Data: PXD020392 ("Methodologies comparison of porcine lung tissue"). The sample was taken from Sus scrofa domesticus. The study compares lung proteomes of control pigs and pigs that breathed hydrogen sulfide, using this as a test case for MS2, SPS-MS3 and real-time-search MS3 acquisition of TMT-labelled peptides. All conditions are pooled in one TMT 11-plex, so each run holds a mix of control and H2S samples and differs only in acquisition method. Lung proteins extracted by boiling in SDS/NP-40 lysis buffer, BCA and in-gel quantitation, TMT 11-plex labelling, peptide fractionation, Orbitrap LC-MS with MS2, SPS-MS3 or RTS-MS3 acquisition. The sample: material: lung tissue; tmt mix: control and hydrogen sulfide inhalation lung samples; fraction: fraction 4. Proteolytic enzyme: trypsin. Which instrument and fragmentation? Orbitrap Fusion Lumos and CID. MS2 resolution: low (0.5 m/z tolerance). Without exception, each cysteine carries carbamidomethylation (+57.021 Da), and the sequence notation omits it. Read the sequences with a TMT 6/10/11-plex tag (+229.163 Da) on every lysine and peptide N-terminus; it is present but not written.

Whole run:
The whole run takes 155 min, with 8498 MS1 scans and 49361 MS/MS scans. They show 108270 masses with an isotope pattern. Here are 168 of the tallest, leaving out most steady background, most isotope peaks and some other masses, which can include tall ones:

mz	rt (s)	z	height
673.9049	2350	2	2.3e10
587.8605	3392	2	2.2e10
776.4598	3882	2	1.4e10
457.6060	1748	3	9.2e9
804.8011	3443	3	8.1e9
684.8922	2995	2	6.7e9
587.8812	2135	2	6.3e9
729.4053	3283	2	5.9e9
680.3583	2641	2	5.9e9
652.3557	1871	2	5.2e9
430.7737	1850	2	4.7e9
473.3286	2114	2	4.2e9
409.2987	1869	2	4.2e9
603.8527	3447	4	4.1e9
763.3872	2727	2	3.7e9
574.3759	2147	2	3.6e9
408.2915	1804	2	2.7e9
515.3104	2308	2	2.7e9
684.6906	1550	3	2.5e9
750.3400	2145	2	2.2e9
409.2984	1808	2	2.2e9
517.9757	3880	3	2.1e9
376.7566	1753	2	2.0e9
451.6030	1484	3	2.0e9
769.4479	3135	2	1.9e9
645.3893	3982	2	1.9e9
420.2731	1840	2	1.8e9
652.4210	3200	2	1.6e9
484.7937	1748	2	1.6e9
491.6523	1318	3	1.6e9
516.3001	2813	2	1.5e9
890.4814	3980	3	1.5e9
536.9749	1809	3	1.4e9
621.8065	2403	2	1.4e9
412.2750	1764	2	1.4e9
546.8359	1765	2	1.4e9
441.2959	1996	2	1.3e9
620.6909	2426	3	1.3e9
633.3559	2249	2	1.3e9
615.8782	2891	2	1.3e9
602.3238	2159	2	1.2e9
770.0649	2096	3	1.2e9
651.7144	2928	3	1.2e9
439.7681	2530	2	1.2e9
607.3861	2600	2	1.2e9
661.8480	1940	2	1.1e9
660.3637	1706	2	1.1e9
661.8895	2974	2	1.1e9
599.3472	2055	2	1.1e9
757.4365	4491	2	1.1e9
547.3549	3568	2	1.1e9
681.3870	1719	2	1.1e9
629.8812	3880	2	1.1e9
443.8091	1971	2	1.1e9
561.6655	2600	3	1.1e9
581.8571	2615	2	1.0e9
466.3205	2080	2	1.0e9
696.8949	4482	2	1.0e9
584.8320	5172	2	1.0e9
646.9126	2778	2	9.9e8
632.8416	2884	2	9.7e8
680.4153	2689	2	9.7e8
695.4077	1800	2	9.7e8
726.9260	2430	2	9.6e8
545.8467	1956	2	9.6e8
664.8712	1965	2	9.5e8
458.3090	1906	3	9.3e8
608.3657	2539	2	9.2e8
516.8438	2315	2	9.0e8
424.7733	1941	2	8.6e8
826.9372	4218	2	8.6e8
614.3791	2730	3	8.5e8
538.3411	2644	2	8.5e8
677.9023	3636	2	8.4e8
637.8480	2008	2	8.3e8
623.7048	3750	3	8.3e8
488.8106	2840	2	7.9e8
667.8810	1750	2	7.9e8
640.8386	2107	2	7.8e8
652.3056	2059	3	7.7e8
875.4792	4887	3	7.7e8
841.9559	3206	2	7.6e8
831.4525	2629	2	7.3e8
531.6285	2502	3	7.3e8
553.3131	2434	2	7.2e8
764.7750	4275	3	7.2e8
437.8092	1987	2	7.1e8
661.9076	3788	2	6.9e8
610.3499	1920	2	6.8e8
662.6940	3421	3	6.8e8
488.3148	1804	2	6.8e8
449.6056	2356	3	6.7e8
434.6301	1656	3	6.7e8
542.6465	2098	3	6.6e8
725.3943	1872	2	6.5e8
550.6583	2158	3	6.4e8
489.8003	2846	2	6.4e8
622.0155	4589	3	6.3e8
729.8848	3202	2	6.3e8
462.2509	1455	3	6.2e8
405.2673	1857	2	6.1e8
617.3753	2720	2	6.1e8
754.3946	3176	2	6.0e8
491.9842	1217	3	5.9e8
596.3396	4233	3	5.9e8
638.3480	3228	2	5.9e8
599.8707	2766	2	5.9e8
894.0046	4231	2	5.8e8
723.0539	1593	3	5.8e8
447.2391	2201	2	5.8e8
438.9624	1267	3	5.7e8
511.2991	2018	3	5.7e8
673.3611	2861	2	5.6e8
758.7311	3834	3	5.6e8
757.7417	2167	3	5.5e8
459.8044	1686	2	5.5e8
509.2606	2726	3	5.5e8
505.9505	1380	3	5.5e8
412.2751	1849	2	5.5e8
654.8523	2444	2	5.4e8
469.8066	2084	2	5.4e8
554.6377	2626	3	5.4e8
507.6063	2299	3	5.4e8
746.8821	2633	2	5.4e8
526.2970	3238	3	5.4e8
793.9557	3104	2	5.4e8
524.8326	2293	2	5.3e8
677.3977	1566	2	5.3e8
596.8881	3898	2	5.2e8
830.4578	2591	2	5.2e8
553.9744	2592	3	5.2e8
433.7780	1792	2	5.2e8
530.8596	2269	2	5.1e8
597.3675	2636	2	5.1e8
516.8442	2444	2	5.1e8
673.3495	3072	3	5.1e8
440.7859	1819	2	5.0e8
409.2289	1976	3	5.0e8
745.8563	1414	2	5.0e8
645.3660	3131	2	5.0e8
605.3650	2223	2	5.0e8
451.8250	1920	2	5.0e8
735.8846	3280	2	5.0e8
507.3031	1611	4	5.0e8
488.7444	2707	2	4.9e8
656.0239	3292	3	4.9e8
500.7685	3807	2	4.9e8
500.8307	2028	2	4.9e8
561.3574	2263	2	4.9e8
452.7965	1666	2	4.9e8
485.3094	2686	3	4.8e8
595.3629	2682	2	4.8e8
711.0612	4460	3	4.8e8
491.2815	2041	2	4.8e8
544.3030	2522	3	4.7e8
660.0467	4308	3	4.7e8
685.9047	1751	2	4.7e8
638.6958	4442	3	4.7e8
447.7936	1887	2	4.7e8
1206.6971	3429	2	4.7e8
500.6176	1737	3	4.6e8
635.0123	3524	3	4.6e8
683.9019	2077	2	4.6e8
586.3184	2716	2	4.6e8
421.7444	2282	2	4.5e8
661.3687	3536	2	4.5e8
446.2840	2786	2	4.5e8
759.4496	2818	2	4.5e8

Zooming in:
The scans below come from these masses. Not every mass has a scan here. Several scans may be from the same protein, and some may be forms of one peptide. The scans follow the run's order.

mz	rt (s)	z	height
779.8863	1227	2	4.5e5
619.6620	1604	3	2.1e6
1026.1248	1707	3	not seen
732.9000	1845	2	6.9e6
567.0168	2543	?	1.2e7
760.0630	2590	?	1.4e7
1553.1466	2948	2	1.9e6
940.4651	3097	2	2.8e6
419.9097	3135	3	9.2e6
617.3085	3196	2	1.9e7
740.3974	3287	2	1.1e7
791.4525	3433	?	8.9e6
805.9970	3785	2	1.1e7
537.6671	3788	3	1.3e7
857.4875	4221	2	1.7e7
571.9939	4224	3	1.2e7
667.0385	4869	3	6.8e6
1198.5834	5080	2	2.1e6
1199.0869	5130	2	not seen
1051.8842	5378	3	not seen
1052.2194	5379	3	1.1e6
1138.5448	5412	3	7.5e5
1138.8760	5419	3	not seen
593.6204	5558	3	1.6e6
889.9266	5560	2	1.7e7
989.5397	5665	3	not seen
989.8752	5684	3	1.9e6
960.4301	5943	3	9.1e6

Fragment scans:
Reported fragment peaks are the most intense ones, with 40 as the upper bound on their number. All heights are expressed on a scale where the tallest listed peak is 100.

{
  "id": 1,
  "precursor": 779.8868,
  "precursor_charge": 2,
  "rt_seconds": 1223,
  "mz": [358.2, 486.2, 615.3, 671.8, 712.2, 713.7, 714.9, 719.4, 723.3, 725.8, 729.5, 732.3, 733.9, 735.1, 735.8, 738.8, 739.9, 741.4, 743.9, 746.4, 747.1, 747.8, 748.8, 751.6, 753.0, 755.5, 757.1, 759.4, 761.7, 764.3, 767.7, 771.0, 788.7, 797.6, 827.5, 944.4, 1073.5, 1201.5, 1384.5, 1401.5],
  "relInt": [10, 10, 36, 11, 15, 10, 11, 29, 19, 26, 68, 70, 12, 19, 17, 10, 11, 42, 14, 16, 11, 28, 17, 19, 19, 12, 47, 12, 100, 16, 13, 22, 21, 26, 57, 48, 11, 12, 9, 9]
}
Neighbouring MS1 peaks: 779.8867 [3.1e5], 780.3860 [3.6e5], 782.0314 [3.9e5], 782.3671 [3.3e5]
Labelled peaks:
| m/z | ion |
|---|---|
| 732.3 | y8 |
| 944.4 | y10 +PD |
| 1073.5 | y11 +E |
| 1201.5 | y12 +Q |
| 358.2 | b1 +Q |
| 615.3 | b3 +QE |
| 712.2 | b4 +P |
| 827.5 | b5 +D |
| 1384.5 | b12 |
| 486.2 | b2 or y5-NH3 |
| 771.0 | precursor-H2O(2+) |
Candidates:
  QQEPDAASAAGER (99%)
From: Proton myo-inositol cotransporter (A0A4X1U7F4)

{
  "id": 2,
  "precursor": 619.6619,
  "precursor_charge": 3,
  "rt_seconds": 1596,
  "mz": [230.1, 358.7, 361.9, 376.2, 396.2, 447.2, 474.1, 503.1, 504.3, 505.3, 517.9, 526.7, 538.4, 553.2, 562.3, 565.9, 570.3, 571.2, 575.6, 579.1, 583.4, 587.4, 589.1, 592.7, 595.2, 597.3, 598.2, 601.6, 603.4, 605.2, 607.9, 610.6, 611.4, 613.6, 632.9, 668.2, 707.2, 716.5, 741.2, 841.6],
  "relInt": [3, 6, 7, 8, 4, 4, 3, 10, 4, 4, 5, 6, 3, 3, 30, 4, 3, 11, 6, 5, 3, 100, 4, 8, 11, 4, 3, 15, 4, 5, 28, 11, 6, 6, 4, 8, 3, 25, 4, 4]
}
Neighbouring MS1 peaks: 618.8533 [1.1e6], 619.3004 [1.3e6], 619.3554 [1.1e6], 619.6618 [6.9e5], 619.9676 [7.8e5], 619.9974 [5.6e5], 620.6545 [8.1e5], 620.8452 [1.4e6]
Labelled peaks:
| m/z | ion |
|---|---|
| 376.2 | y1 +K |
| 716.5 | y4 +PDQ |
| 474.1 | b2 +EN[Deamidated] |
| 571.2 | b9(2+) |
| 601.6 | y3-H2O |
| 562.3 | b9-H2O(2+) |
| 583.4 | a3 |
Candidates:
  EN[Deamidated]HLATSSAPDQK (40%)
From: Cordon-bleu WH2 repeat protein like 1 (COBLL1, A0A4X1VPH3), if the peptide is right

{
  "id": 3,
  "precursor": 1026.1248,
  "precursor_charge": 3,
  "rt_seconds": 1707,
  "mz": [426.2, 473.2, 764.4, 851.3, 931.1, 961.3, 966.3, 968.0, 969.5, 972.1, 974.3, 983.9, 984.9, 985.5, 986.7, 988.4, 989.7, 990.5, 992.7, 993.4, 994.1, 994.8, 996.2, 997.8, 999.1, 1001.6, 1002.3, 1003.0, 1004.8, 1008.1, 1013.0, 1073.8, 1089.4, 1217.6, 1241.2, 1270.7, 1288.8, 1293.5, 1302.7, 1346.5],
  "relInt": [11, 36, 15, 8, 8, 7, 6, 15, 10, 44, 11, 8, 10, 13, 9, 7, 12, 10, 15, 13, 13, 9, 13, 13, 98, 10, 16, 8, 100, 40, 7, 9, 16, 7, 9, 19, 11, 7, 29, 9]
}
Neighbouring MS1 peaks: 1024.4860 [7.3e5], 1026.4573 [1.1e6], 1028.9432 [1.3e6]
Labelled peaks:
| m/z | ion |
|---|---|
| 473.2 | y2 +PK |
| 764.4 | y5 +PGH |
| 851.3 | y6 +S |
| 426.2 | y6(2+) |
| 966.3 | y7 +D |
| 994.8 | y15(2+) |
| 974.3 | b7 |
| 1089.4 | b8 +D |
| 1217.6 | b9 +Q |
| 1346.5 | b10 +E |
| 1302.7 | b21(2+) |
| 985.5 | y15-H2O(2+) |
| 1293.5 | b21-H2O(2+) |
Candidates:
  TAGEEEQDQEEEEEM[Oxidation]TDSPGHPK (90%)
From: Canopy FGF signaling regulator 4 (CNPY4, A0A0B8RT24)

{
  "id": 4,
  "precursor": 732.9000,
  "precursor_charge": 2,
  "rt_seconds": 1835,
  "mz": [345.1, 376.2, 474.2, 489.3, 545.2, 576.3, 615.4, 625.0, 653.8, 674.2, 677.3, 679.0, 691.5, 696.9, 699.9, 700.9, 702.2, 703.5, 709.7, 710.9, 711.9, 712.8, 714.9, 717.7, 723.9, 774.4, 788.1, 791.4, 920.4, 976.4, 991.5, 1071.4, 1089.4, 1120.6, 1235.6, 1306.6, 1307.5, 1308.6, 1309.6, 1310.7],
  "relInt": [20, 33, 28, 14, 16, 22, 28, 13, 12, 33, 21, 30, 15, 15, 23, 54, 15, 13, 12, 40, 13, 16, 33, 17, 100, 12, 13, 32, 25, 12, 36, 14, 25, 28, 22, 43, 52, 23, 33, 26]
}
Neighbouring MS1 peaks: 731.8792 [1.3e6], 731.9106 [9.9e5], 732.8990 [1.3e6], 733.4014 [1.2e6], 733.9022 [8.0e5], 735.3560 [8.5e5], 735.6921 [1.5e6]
Labelled peaks:
| m/z | ion |
|---|---|
| 376.2 | y1 +K |
| 489.3 | y2 +L |
| 576.3 | y3 +S |
| 677.3 | y4 +T |
| 791.4 | y5 +N |
| 920.4 | y6 +E |
| 991.5 | y7 +A |
| 1120.6 | y8 +E |
| 345.1 | b1 +D |
| 474.2 | b2 +E |
| 545.2 | b3 +A |
| 674.2 | b4 +E |
| 788.1 | b5 +N |
| 976.4 | b7 +TS |
| 1089.4 | b8 +L |
| 774.4 | y5-NH3 |
| 1071.4 | b8-H2O |
| 723.9 | precursor-H2O(2+) |
Candidates:
  DEAENTSLK (99%)
From: Cordon-bleu WH2 repeat protein like 1 (COBLL1, A0A4X1VPH3)

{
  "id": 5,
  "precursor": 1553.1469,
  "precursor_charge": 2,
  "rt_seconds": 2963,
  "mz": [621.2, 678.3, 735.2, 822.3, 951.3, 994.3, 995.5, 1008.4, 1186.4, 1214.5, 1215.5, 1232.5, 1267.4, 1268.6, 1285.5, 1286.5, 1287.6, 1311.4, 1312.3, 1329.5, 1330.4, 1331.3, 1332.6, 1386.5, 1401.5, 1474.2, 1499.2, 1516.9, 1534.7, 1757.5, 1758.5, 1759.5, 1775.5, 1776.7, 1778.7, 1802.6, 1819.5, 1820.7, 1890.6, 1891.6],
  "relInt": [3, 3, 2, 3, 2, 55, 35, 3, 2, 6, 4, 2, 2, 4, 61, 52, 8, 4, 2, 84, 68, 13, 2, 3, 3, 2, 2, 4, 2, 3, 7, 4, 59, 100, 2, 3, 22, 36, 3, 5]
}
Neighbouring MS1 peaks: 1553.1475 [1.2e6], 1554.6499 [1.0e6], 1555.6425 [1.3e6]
Labelled peaks:
| m/z | ion |
|---|---|
| 951.3 | y11 |
| 1008.4 | y12 +G |
| 1285.5 | y15 +GGY |
| 1775.5 | y20 |
| 1890.6 | y21 +N[Deamidated] |
| 621.2 | b5 |
| 678.3 | b6 +G |
| 735.2 | b7 +G |
| 822.3 | b8 +S |
| 994.3 | b10 +GD |
| 1214.5 | b12 +GY |
| 1329.5 | b13 +N[Deamidated] |
| 1386.5 | b14 +G |
| 1819.5 | b18 |
| 1267.4 | y15-H2O |
| 1757.5 | y20-H2O |
| 1311.4 | b13-H2O |
| 1802.6 | b18-NH3 |
| 1186.4 | a12 |
| 995.5 | b10 13C |
| 1215.5 | b12 13C |
| 1286.5 | y15 13C |
| 1330.4 | b13 13C |
Candidates:
  GGGGYGGSGDGYN[Deamidated]GFGNDGGYGGGGPGYSGGSR picked at isotope +1 (90%)
From: RRM domain-containing protein (A0A8D1KGP6)

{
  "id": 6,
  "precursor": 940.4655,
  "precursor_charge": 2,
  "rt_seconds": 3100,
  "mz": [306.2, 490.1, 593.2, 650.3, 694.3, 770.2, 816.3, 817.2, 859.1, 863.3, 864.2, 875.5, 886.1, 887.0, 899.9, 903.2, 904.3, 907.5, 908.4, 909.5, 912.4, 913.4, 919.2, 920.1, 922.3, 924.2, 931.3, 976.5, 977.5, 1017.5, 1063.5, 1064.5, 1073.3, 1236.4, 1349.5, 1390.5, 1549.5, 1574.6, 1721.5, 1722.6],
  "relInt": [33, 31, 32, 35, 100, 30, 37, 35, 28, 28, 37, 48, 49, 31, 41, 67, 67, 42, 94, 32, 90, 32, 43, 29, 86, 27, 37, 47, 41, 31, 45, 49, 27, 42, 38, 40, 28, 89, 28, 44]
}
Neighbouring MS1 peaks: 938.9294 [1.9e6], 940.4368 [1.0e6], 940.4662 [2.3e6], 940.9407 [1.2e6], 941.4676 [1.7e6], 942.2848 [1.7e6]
Labelled peaks:
| m/z | ion |
|---|---|
| 306.2 | y2 +MR |
| 816.3 | y8 |
| 903.2 | y9 +S |
| 863.3 | b6 |
| 976.5 | b7 +L |
| 1063.5 | b8 +S |
| 931.3 | precursor-H2O(2+) |
Candidates:
  SSCVSLLSPSPGGDMR picked at isotope +1 (50%)
From: Endoglin (ENG, P37176), if the peptide is right

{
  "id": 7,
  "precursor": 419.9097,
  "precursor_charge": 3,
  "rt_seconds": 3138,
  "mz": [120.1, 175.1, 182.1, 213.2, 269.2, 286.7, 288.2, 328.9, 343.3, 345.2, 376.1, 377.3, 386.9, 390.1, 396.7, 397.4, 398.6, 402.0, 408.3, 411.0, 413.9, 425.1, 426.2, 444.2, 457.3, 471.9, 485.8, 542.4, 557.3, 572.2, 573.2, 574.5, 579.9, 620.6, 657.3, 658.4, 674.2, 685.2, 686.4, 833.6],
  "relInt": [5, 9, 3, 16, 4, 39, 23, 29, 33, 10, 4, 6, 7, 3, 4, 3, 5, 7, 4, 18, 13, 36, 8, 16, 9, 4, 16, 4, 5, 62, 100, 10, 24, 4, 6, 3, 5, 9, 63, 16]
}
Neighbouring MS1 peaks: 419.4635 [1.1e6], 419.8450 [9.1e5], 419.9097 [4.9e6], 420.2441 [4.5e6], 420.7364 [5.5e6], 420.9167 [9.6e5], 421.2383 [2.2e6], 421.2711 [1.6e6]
Labelled peaks:
| m/z | ion |
|---|---|
| 175.1 | y1 +R |
| 288.2 | y2 +L |
| 425.1 | y3 +H |
| 213.2 | y3(2+) |
| 572.2 | y4 +F |
| 286.7 | y4(2+) |
| 685.2 | y5 +I |
| 343.3 | y5(2+) |
| 457.3 | y7(2+) +VE |
| 345.2 | b1 +D |
| 444.2 | b2 +V |
| 573.2 | b3 +E |
| 686.4 | b4 +I |
| 833.6 | b5 +F |
| 485.8 | b6(2+) +H |
| 542.4 | b7(2+) +L |
| 413.9 | precursor-H2O(3+) |
| 120.1 | imm F |
Candidates:
  DVEIFHLR (99%)
From: Cytospin-A (SPECC1L, A0A8D1QGC9)

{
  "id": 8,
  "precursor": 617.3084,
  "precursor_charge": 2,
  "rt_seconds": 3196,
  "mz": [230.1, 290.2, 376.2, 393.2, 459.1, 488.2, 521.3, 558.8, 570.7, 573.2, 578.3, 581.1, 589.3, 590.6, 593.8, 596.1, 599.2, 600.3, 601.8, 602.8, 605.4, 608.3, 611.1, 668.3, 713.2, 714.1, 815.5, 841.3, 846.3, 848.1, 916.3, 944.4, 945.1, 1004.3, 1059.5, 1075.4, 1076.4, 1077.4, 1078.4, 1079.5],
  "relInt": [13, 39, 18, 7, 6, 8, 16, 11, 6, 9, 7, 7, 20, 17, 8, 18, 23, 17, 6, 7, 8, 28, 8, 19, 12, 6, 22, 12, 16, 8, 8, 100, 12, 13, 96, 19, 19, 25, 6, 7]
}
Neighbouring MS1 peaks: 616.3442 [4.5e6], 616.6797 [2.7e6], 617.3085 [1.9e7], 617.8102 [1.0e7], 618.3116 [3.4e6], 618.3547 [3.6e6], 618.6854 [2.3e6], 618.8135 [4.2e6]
Labelled peaks:
| m/z | ion |
|---|---|
| 290.2 | y2 +DR |
| 713.2 | y5 +FFE |
| 841.3 | y6 +Q |
| 393.2 | b1 +Y |
| 521.3 | b2 +Q |
| 668.3 | b3 +F |
| 815.5 | b4 +F |
| 944.4 | b5 +E |
| 1059.5 | b6 +D |
| 916.3 | a5 |
| 608.3 | precursor-H2O(2+) |
| 714.1 | y5 13C |
Candidates:
  YQFFEDR (98%)
From: UDP-glucose ceramide glucosyltransferase-like 1 (UGGT1, A0A8D0KI27)

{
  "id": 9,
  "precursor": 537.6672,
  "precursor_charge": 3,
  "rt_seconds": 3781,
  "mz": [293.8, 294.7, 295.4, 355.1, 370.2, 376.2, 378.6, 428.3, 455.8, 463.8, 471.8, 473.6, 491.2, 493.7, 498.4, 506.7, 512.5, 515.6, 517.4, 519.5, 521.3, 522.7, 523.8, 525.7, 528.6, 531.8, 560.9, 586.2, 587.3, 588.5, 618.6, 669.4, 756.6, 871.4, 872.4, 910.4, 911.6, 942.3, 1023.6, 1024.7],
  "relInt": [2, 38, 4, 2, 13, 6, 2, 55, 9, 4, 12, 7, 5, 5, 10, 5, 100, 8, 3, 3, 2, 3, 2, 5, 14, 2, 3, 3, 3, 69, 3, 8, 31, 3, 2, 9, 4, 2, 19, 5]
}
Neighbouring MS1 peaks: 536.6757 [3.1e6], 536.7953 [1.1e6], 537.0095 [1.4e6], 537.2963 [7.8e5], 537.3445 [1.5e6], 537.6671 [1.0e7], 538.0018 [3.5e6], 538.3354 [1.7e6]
Labelled peaks:
| m/z | ion |
|---|---|
| 376.2 | y1 +K |
| 491.2 | y2 +D |
| 588.5 | y3 +P |
| 294.7 | y3(2+) |
| 428.3 | y6(2+) +PGL |
| 942.3 | y7 +S |
| 471.8 | y7(2+) |
| 521.3 | y8(2+) +V |
| 669.4 | b4 |
| 756.6 | b5 +S |
| 910.4 | b7 +PG |
| 455.8 | b7(2+) |
| 1023.6 | b8 +L |
| 512.5 | b8(2+) |
| 560.9 | b9(2+) +P |
| 370.2 | b5-H2O(2+) or b5-NH3(2+) |
| 911.6 | b7 13C |
| 1024.7 | b8 13C |
Candidates:
  LNIVSPGLPDK (99%)
From: Endoglin (ENG, P37176)

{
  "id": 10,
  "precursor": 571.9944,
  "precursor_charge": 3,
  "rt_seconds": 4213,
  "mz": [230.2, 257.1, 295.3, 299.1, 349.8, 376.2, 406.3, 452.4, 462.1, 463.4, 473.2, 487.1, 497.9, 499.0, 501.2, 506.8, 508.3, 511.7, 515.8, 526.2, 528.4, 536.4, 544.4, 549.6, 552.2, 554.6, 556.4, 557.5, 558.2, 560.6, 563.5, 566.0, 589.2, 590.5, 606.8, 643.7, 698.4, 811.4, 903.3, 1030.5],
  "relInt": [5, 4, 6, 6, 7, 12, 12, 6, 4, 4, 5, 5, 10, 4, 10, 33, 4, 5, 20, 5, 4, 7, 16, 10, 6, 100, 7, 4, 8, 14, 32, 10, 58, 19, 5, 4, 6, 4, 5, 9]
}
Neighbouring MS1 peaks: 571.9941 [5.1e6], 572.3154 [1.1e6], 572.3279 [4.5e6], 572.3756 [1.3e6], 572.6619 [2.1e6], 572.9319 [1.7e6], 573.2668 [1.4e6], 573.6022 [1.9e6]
Labelled peaks:
| m/z | ion |
|---|---|
| 589.2 | y5 |
| 295.3 | y5(2+) |
| 903.3 | y8 +NSL |
| 452.4 | y8(2+) |
| 698.4 | b4 |
| 811.4 | b5 +L |
| 406.3 | b5(2+) |
| 463.4 | b6(2+) +N |
| 506.8 | b7(2+) +S |
| 563.5 | b8(2+) +L |
| 556.4 | y10-H2O(2+) |
| 497.9 | b7-H2O(2+) |
| 554.6 | b8-H2O(2+) |
Candidates:
  INQLLNSLPSETR (90%)
From: Serpin domain-containing protein (A0A8D1YTQ7)

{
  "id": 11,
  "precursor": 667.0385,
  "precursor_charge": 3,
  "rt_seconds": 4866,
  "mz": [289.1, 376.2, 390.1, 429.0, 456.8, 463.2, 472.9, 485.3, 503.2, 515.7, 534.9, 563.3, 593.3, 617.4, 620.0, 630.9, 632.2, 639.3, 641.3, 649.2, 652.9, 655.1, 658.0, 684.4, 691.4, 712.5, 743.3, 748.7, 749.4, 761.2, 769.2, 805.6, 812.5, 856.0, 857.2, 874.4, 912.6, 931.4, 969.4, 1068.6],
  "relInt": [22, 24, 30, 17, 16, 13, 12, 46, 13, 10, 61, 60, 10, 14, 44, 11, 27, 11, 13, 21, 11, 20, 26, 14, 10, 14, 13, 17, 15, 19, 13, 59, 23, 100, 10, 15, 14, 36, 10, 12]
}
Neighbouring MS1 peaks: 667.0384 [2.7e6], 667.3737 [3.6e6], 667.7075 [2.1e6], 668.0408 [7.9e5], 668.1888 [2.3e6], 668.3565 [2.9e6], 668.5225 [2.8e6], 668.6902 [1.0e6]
Labelled peaks:
| m/z | ion |
|---|---|
| 289.1 | y2 +NR |
| 390.1 | y3 +T |
| 503.2 | y4 +I |
| 632.2 | y5 +E |
| 761.2 | y6 +E |
| 874.4 | y7 +L |
| 931.4 | y8 +G |
| 515.7 | y9(2+) +V |
| 641.3 | b5 |
| 712.5 | b6 +A |
| 912.6 | b8 +EA |
| 969.4 | b9 +G |
| 485.3 | b9(2+) |
| 1068.6 | b10 +V |
| 534.9 | b10(2+) |
| 563.3 | b11(2+) +G |
| 620.0 | b12(2+) +L |
| 748.7 | b14(2+) +EE |
| 805.6 | b15(2+) +I |
| 856.0 | b16(2+) +T |
| 743.3 | y6-H2O |
| 684.4 | b13(2+) or a6 |
Candidates:
  VAGALAEAGVGLEEITNR (99%)
From: Triokinase/FMN cyclase (TKFC, F1RKQ4)

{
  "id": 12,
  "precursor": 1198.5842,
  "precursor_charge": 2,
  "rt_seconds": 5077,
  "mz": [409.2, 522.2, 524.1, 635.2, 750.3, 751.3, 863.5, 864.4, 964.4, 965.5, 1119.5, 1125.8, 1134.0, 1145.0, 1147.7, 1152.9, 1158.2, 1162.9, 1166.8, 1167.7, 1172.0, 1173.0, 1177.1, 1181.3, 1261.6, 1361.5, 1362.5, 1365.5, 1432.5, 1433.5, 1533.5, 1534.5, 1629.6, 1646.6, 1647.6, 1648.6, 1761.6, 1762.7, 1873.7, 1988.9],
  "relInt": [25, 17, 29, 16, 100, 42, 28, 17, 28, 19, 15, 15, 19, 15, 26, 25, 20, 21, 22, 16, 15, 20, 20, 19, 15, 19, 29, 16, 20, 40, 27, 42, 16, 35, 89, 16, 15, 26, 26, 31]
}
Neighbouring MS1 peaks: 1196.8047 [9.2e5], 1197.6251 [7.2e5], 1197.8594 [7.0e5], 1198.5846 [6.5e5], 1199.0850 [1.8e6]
Labelled peaks:
| m/z | ion |
|---|---|
| 409.2 | y3 +YAR |
| 524.1 | y4 +D |
| 1361.5 | y11 |
| 1432.5 | y12 +A |
| 1533.5 | y13 +T |
| 1646.6 | y14 +L |
| 1761.6 | y15 +D |
| 522.2 | b2 +EY |
| 635.2 | b3 +L |
| 750.3 | b4 +D |
| 863.5 | b5 +L |
| 964.4 | b6 +T |
| 1629.6 | y14-NH3 |
| 751.3 | b4 13C |
| 864.4 | b5 13C |
| 965.5 | b6 13C |
Candidates:
  EYLDLTATNNFFVDDYAR (90%)
From: UDP-glucose ceramide glucosyltransferase-like 1 (UGGT1, A0A8D0KI27)

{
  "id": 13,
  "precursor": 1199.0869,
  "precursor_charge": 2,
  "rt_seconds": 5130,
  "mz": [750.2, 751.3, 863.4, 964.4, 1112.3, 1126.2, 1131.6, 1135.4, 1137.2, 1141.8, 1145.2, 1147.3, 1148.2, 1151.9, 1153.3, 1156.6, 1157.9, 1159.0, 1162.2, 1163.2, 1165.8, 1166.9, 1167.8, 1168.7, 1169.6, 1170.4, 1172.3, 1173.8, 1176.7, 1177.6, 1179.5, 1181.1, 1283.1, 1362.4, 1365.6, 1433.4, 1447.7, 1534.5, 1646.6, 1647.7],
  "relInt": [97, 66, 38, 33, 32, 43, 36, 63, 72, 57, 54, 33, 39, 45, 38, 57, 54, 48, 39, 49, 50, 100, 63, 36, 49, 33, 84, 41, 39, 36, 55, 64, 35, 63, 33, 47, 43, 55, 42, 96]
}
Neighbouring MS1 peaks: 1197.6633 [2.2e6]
Labelled peaks:
| m/z | ion |
|---|---|
| 1147.3 | y9 |
| 1362.4 | y11 +TN |
| 1433.4 | y12 +A |
| 1534.5 | y13 +T |
| 1647.7 | y14 +L |
| 750.2 | b4 |
| 863.4 | b5 +L |
| 964.4 | b6 +T |
| 1365.6 | b10 |
Candidates:
  EYLDLTATNN[Deamidated]FFVDDYAR (45%)
From: UDP-glucose ceramide glucosyltransferase-like 1 (UGGT1, A0A8D0KI27), if the peptide is right

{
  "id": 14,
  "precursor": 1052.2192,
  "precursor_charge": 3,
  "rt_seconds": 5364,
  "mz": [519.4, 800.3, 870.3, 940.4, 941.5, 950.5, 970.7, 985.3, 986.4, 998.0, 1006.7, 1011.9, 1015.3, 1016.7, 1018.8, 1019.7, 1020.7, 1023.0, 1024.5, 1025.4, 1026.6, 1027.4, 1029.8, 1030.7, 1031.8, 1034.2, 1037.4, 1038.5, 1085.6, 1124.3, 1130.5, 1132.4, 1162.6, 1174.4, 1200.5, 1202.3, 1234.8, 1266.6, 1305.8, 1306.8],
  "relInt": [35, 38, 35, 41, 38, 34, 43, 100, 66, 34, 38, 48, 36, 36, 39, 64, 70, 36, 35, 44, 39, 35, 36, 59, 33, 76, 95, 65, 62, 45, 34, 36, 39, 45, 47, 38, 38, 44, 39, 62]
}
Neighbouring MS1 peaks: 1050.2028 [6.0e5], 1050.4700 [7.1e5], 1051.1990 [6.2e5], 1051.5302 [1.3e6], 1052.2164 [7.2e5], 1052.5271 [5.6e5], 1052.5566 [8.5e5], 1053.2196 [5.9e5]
Labelled peaks:
| m/z | ion |
|---|---|
| 940.4 | y9 |
| 1037.4 | y10 +P |
| 1174.4 | y11 +H |
| 1200.5 | y22(2+) |
| 870.3 | b6 |
| 985.3 | b7 +D |
| 1266.6 | b10 +PIA |
| 986.4 | b7 13C |
| 1038.5 | y10 13C |
Candidates:
  VTLPDDDPIAWLELGDHPPGSVLSQPR picked at isotope +1 (90%)
From: Stonin-2 (STON2, A0A8D1R813)

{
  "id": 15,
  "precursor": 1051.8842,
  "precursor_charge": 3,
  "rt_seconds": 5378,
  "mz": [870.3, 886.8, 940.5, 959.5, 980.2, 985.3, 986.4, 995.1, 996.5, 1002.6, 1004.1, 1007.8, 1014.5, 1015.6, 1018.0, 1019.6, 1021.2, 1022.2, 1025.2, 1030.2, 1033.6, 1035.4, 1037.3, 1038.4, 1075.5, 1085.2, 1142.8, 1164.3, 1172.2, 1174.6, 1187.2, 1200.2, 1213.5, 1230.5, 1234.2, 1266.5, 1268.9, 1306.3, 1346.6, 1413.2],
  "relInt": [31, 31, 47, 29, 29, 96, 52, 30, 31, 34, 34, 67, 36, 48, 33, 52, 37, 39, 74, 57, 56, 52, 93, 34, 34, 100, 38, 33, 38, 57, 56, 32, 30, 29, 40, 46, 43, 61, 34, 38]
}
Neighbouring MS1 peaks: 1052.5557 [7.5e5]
Labelled peaks:
| m/z | ion |
|---|---|
| 940.5 | y9 |
| 1037.3 | y10 +P |
| 1174.6 | y11 +H |
| 1346.6 | y13 +GD |
| 980.2 | y18(2+) |
| 1085.2 | y20(2+) +PI |
| 1142.8 | y21(2+) +D |
| 1200.2 | y22(2+) +D |
| 1306.3 | y24(2+) +PD |
| 1413.2 | y26(2+) +TL |
| 870.3 | b6 |
| 985.3 | b7 +D |
| 1266.5 | b10 +PIA |
| 986.4 | b7 13C |
| 1038.4 | y10 13C |
Candidates:
  VTLPDDDPIAWLELGDHPPGSVLSQPR (90%)
From: Stonin-2 (STON2, A0A8D1R813)

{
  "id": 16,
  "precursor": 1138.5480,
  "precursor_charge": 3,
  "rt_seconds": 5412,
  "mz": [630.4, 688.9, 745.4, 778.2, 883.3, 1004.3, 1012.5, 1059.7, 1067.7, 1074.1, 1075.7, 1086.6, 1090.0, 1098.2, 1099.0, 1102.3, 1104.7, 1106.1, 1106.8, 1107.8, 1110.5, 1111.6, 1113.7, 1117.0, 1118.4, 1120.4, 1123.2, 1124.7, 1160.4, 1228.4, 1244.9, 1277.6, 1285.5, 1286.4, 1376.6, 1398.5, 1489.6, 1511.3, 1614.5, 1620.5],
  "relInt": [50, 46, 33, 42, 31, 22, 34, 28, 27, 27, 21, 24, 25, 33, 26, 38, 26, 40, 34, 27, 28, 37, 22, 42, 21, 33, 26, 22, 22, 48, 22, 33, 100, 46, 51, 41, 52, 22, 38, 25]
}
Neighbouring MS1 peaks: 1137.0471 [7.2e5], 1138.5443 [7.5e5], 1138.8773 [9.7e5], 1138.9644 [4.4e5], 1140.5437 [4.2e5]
Labelled peaks:
| m/z | ion |
|---|---|
| 883.3 | y6 |
| 1012.5 | y7 +E |
| 1228.4 | y9 +SE |
| 1285.5 | y10 +G |
| 1398.5 | y11 +I |
| 1614.5 | y13 +SE |
| 1118.4 | y18(2+) |
| 1511.3 | y26(2+) |
| 778.2 | b5 |
| 1004.3 | b7 +PE |
| 1277.6 | b10 +SSV |
| 1376.6 | b11 +V |
| 1489.6 | b12 +I |
| 1620.5 | b26(2+) |
| 1160.4 | b9-H2O |
| 1286.4 | y10 13C |
Candidates:
  YPSSNPESSVVIFYSEIGSEEFYNFHR (99%)
From: UDP-glucose ceramide glucosyltransferase-like 1 (UGGT1, A0A8D0KI27)

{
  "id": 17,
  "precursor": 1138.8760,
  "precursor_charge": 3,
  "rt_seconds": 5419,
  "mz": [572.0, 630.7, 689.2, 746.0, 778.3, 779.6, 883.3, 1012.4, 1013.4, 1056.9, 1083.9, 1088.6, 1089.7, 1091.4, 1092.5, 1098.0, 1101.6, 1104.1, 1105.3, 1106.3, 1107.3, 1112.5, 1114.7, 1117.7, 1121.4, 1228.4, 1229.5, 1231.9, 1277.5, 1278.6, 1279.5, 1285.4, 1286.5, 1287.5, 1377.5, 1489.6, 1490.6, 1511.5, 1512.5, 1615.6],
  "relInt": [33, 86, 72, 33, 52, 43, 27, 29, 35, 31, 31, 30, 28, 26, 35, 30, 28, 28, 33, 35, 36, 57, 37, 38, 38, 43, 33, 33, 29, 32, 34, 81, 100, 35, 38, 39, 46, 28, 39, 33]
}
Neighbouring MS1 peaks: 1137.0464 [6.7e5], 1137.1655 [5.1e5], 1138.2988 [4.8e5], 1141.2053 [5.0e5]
Labelled peaks:
| m/z | ion |
|---|---|
| 883.3 | y6 |
| 1012.4 | y7 +E |
| 1228.4 | y9 +SE |
| 1285.4 | y10 +G |
| 746.0 | y18(3+) |
| 1511.5 | y26(2+) |
| 778.3 | b5 |
| 1091.4 | b8 +PES |
| 1277.5 | b10 +SV |
| 1489.6 | b12 +VI |
| 1229.5 | y9 13C |
Candidates:
  YPSSNPESSVVIFYSEIGSEEFYNFHR picked at isotope +1 (55%)
  YPSSN[Deamidated]PESSVVIFYSEIGSEEFYNFHR (25%)
From: UDP-glucose ceramide glucosyltransferase-like 1 (UGGT1, A0A8D0KI27), if the peptide is right

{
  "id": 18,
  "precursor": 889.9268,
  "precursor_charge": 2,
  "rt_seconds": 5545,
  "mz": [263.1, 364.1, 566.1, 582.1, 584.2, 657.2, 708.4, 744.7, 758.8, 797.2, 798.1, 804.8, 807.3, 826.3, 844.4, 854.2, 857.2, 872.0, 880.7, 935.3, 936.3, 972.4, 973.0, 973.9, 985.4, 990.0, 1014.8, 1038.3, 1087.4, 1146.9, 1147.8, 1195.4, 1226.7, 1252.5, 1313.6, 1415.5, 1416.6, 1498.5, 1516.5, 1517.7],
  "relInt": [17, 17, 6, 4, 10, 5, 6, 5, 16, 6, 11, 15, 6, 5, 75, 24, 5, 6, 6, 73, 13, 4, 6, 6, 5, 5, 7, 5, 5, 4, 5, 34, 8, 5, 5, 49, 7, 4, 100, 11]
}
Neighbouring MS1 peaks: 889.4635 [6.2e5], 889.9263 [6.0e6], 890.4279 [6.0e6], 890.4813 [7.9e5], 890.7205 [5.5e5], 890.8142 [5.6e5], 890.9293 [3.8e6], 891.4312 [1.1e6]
Labelled peaks:
| m/z | ion |
|---|---|
| 263.1 | y2 +PF |
| 364.1 | y3 +T |
| 584.2 | y5 +GY |
| 844.4 | y7 +PY |
| 972.4 | y9 +GA |
| 1087.4 | y10 +D |
| 807.3 | b5 |
| 935.3 | b7 +GA |
| 1195.4 | b9 +PY |
| 1252.5 | b10 +G |
| 1415.5 | b11 +Y |
| 1516.5 | b12 +T |
| 566.1 | y5-H2O |
| 826.3 | y7-H2O |
| 1498.5 | b12-H2O |
| 880.7 | precursor-H2O(2+) |
| 936.3 | b7 13C |
| 1517.7 | b12 13C |
Candidates:
  DFSLDGAPYGYTPF (99%)
From: UDP-glucose ceramide glucosyltransferase-like 1 (UGGT1, A0A8D0KI27)

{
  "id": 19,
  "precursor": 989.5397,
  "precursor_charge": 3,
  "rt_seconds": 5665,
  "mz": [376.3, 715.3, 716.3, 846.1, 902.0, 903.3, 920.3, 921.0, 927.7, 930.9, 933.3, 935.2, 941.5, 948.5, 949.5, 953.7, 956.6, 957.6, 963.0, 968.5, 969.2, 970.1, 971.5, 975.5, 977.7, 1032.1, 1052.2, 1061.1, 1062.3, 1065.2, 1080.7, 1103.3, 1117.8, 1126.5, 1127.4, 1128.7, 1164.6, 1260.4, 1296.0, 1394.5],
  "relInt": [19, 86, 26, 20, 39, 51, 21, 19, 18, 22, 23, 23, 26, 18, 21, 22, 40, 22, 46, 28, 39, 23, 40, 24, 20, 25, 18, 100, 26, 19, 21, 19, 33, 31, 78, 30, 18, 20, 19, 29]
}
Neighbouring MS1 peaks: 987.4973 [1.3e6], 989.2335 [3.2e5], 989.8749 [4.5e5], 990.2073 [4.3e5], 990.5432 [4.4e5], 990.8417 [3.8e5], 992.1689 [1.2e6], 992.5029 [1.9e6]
Labelled peaks:
| m/z | ion |
|---|---|
| 715.3 | y4 |
| 903.3 | y6 +GM |
| 1164.6 | y8 +FN |
| 920.3 | y15(2+) |
| 971.5 | b6 |
| 1127.4 | b8 +GV |
| 1394.5 | b11 +GPL |
| 902.0 | b15(2+) |
| 975.5 | b16(2+) +F |
| 1061.1 | b18(2+) +NG |
| 1126.5 | b19(2+) +M |
| 1296.0 | b22(2+) +PLE |
| 1052.2 | b18-H2O(2+) |
| 716.3 | y4 13C |
Candidates:
  GYYEQTGVGPLPVVLFNGMPLEK (90%)
From: UDP-glucose ceramide glucosyltransferase-like 1 (UGGT1, A0A8D0KI27)

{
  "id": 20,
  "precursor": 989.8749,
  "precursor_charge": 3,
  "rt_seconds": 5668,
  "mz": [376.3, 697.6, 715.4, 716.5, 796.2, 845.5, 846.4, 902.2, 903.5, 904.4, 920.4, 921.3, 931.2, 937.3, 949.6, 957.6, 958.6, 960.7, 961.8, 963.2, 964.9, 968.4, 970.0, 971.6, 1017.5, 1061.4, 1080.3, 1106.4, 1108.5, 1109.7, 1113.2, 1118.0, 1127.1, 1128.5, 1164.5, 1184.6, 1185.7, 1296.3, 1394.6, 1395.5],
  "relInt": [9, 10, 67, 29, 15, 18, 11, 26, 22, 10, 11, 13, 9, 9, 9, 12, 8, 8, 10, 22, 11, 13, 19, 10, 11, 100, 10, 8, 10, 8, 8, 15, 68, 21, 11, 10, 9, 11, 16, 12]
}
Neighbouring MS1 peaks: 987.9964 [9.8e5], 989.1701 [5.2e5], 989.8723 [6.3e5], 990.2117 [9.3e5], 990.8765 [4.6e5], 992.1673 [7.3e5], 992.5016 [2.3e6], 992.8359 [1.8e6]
Labelled peaks:
| m/z | ion |
|---|---|
| 376.3 | y1 +K |
| 715.4 | y4 +PLE |
| 903.5 | y6 +GM |
| 1017.5 | y7 +N |
| 1164.5 | y8 +F |
| 920.4 | y15(2+) |
| 970.0 | y16(2+) +V |
| 1113.2 | y19(2+) +QTG |
| 1184.6 | b9 |
| 1394.6 | b11 +PL |
| 796.2 | b13(2+) +PV |
| 845.5 | b14(2+) +V |
| 902.2 | b15(2+) +L |
| 1061.4 | b18(2+) +FNG |
| 1296.3 | b22(2+) |
| 716.5 | y4 13C |
| 904.4 | y6 13C |
| 1185.7 | b9 13C |
| 1395.5 | b11 13C |
Candidates:
  GYYEQTGVGPLPVVLFNGMPLEK picked at isotope +1 (99%)
From: UDP-glucose ceramide glucosyltransferase-like 1 (UGGT1, A0A8D0KI27)

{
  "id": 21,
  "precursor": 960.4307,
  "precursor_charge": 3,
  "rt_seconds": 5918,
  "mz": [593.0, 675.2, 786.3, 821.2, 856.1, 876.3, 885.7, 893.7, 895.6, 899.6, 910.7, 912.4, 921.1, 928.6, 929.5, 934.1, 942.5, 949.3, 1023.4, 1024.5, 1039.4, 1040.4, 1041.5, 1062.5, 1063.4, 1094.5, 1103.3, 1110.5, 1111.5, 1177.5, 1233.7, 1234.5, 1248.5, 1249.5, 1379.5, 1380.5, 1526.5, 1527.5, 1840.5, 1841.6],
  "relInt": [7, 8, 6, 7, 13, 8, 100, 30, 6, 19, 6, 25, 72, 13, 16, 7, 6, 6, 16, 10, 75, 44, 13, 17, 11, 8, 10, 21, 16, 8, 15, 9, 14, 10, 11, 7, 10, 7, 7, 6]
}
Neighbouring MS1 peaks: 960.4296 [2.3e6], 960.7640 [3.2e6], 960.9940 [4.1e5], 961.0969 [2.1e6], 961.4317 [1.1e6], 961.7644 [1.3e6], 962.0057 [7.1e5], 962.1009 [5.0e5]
Labelled peaks: no ion series assigned
Candidates: no confident match

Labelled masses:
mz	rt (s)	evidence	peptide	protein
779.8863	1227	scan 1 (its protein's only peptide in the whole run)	QQEPDAASAAGER	Proton myo-inositol cotransporter (A0A4X1U7F4) (rests on one peptide)
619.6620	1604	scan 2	EN[Deamidated]HLATSSAPDQK (only a guess)	COBLL1, if the peptide is right
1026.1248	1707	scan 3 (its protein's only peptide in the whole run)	TAGEEEQDQEEEEEM[Oxidation]TDSPGHPK	CNPY4 (rests on one peptide)
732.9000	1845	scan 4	DEAENTSLK	COBLL1
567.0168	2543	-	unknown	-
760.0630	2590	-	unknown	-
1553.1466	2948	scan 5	GGGGYGGSGDGYN[Deamidated]GFGNDGGYGGGGPGYSGGSR picked at isotope +1	RRM domain-containing protein (A0A8D1KGP6)
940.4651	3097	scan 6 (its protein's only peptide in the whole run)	SSCVSLLSPSPGGDMR picked at isotope +1 (uncertain)	ENG, if the peptide is right (rests on one peptide)
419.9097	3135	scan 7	DVEIFHLR	SPECC1L
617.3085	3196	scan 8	YQFFEDR	UGGT1
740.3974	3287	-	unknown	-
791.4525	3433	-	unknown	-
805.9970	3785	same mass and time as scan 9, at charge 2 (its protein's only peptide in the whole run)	LNIVSPGLPDK	ENG (rests on one peptide)
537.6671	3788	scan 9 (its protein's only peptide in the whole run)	LNIVSPGLPDK	ENG (rests on one peptide)
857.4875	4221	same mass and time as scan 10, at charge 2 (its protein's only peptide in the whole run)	INQLLNSLPSETR	Serpin domain-containing protein (A0A8D1YTQ7) (rests on one peptide)
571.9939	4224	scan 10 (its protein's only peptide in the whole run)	INQLLNSLPSETR	Serpin domain-containing protein (A0A8D1YTQ7) (rests on one peptide)
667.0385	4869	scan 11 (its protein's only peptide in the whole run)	VAGALAEAGVGLEEITNR	TKFC (rests on one peptide)
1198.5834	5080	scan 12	EYLDLTATNNFFVDDYAR	UGGT1
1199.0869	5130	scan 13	EYLDLTATNN[Deamidated]FFVDDYAR (only a guess)	UGGT1, if the peptide is right
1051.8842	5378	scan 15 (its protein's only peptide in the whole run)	VTLPDDDPIAWLELGDHPPGSVLSQPR	STON2 (rests on one peptide)
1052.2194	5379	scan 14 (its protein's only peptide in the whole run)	VTLPDDDPIAWLELGDHPPGSVLSQPR picked at isotope +1	STON2 (rests on one peptide)
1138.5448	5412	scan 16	YPSSNPESSVVIFYSEIGSEEFYNFHR	UGGT1
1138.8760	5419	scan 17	YPSSNPESSVVIFYSEIGSEEFYNFHR picked at isotope +1 (uncertain)	UGGT1, if the peptide is right
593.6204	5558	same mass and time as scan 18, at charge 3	DFSLDGAPYGYTPF	UGGT1
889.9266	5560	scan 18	DFSLDGAPYGYTPF	UGGT1
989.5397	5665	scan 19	GYYEQTGVGPLPVVLFNGMPLEK	UGGT1
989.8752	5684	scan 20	GYYEQTGVGPLPVVLFNGMPLEK picked at isotope +1	UGGT1
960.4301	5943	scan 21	unknown	-

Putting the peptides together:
- Scans 8, 12, 16, 18, 19 and 20: 5 peptides of UDP-glucose ceramide glucosyltransferase-like 1 (UGGT1, A0A8D0KI27). These scans cover residues 188-214, 623-645, 707-724, 968-974 and 1375-1388 of its 1565 residues. Scans 13 and 17 may belong here too.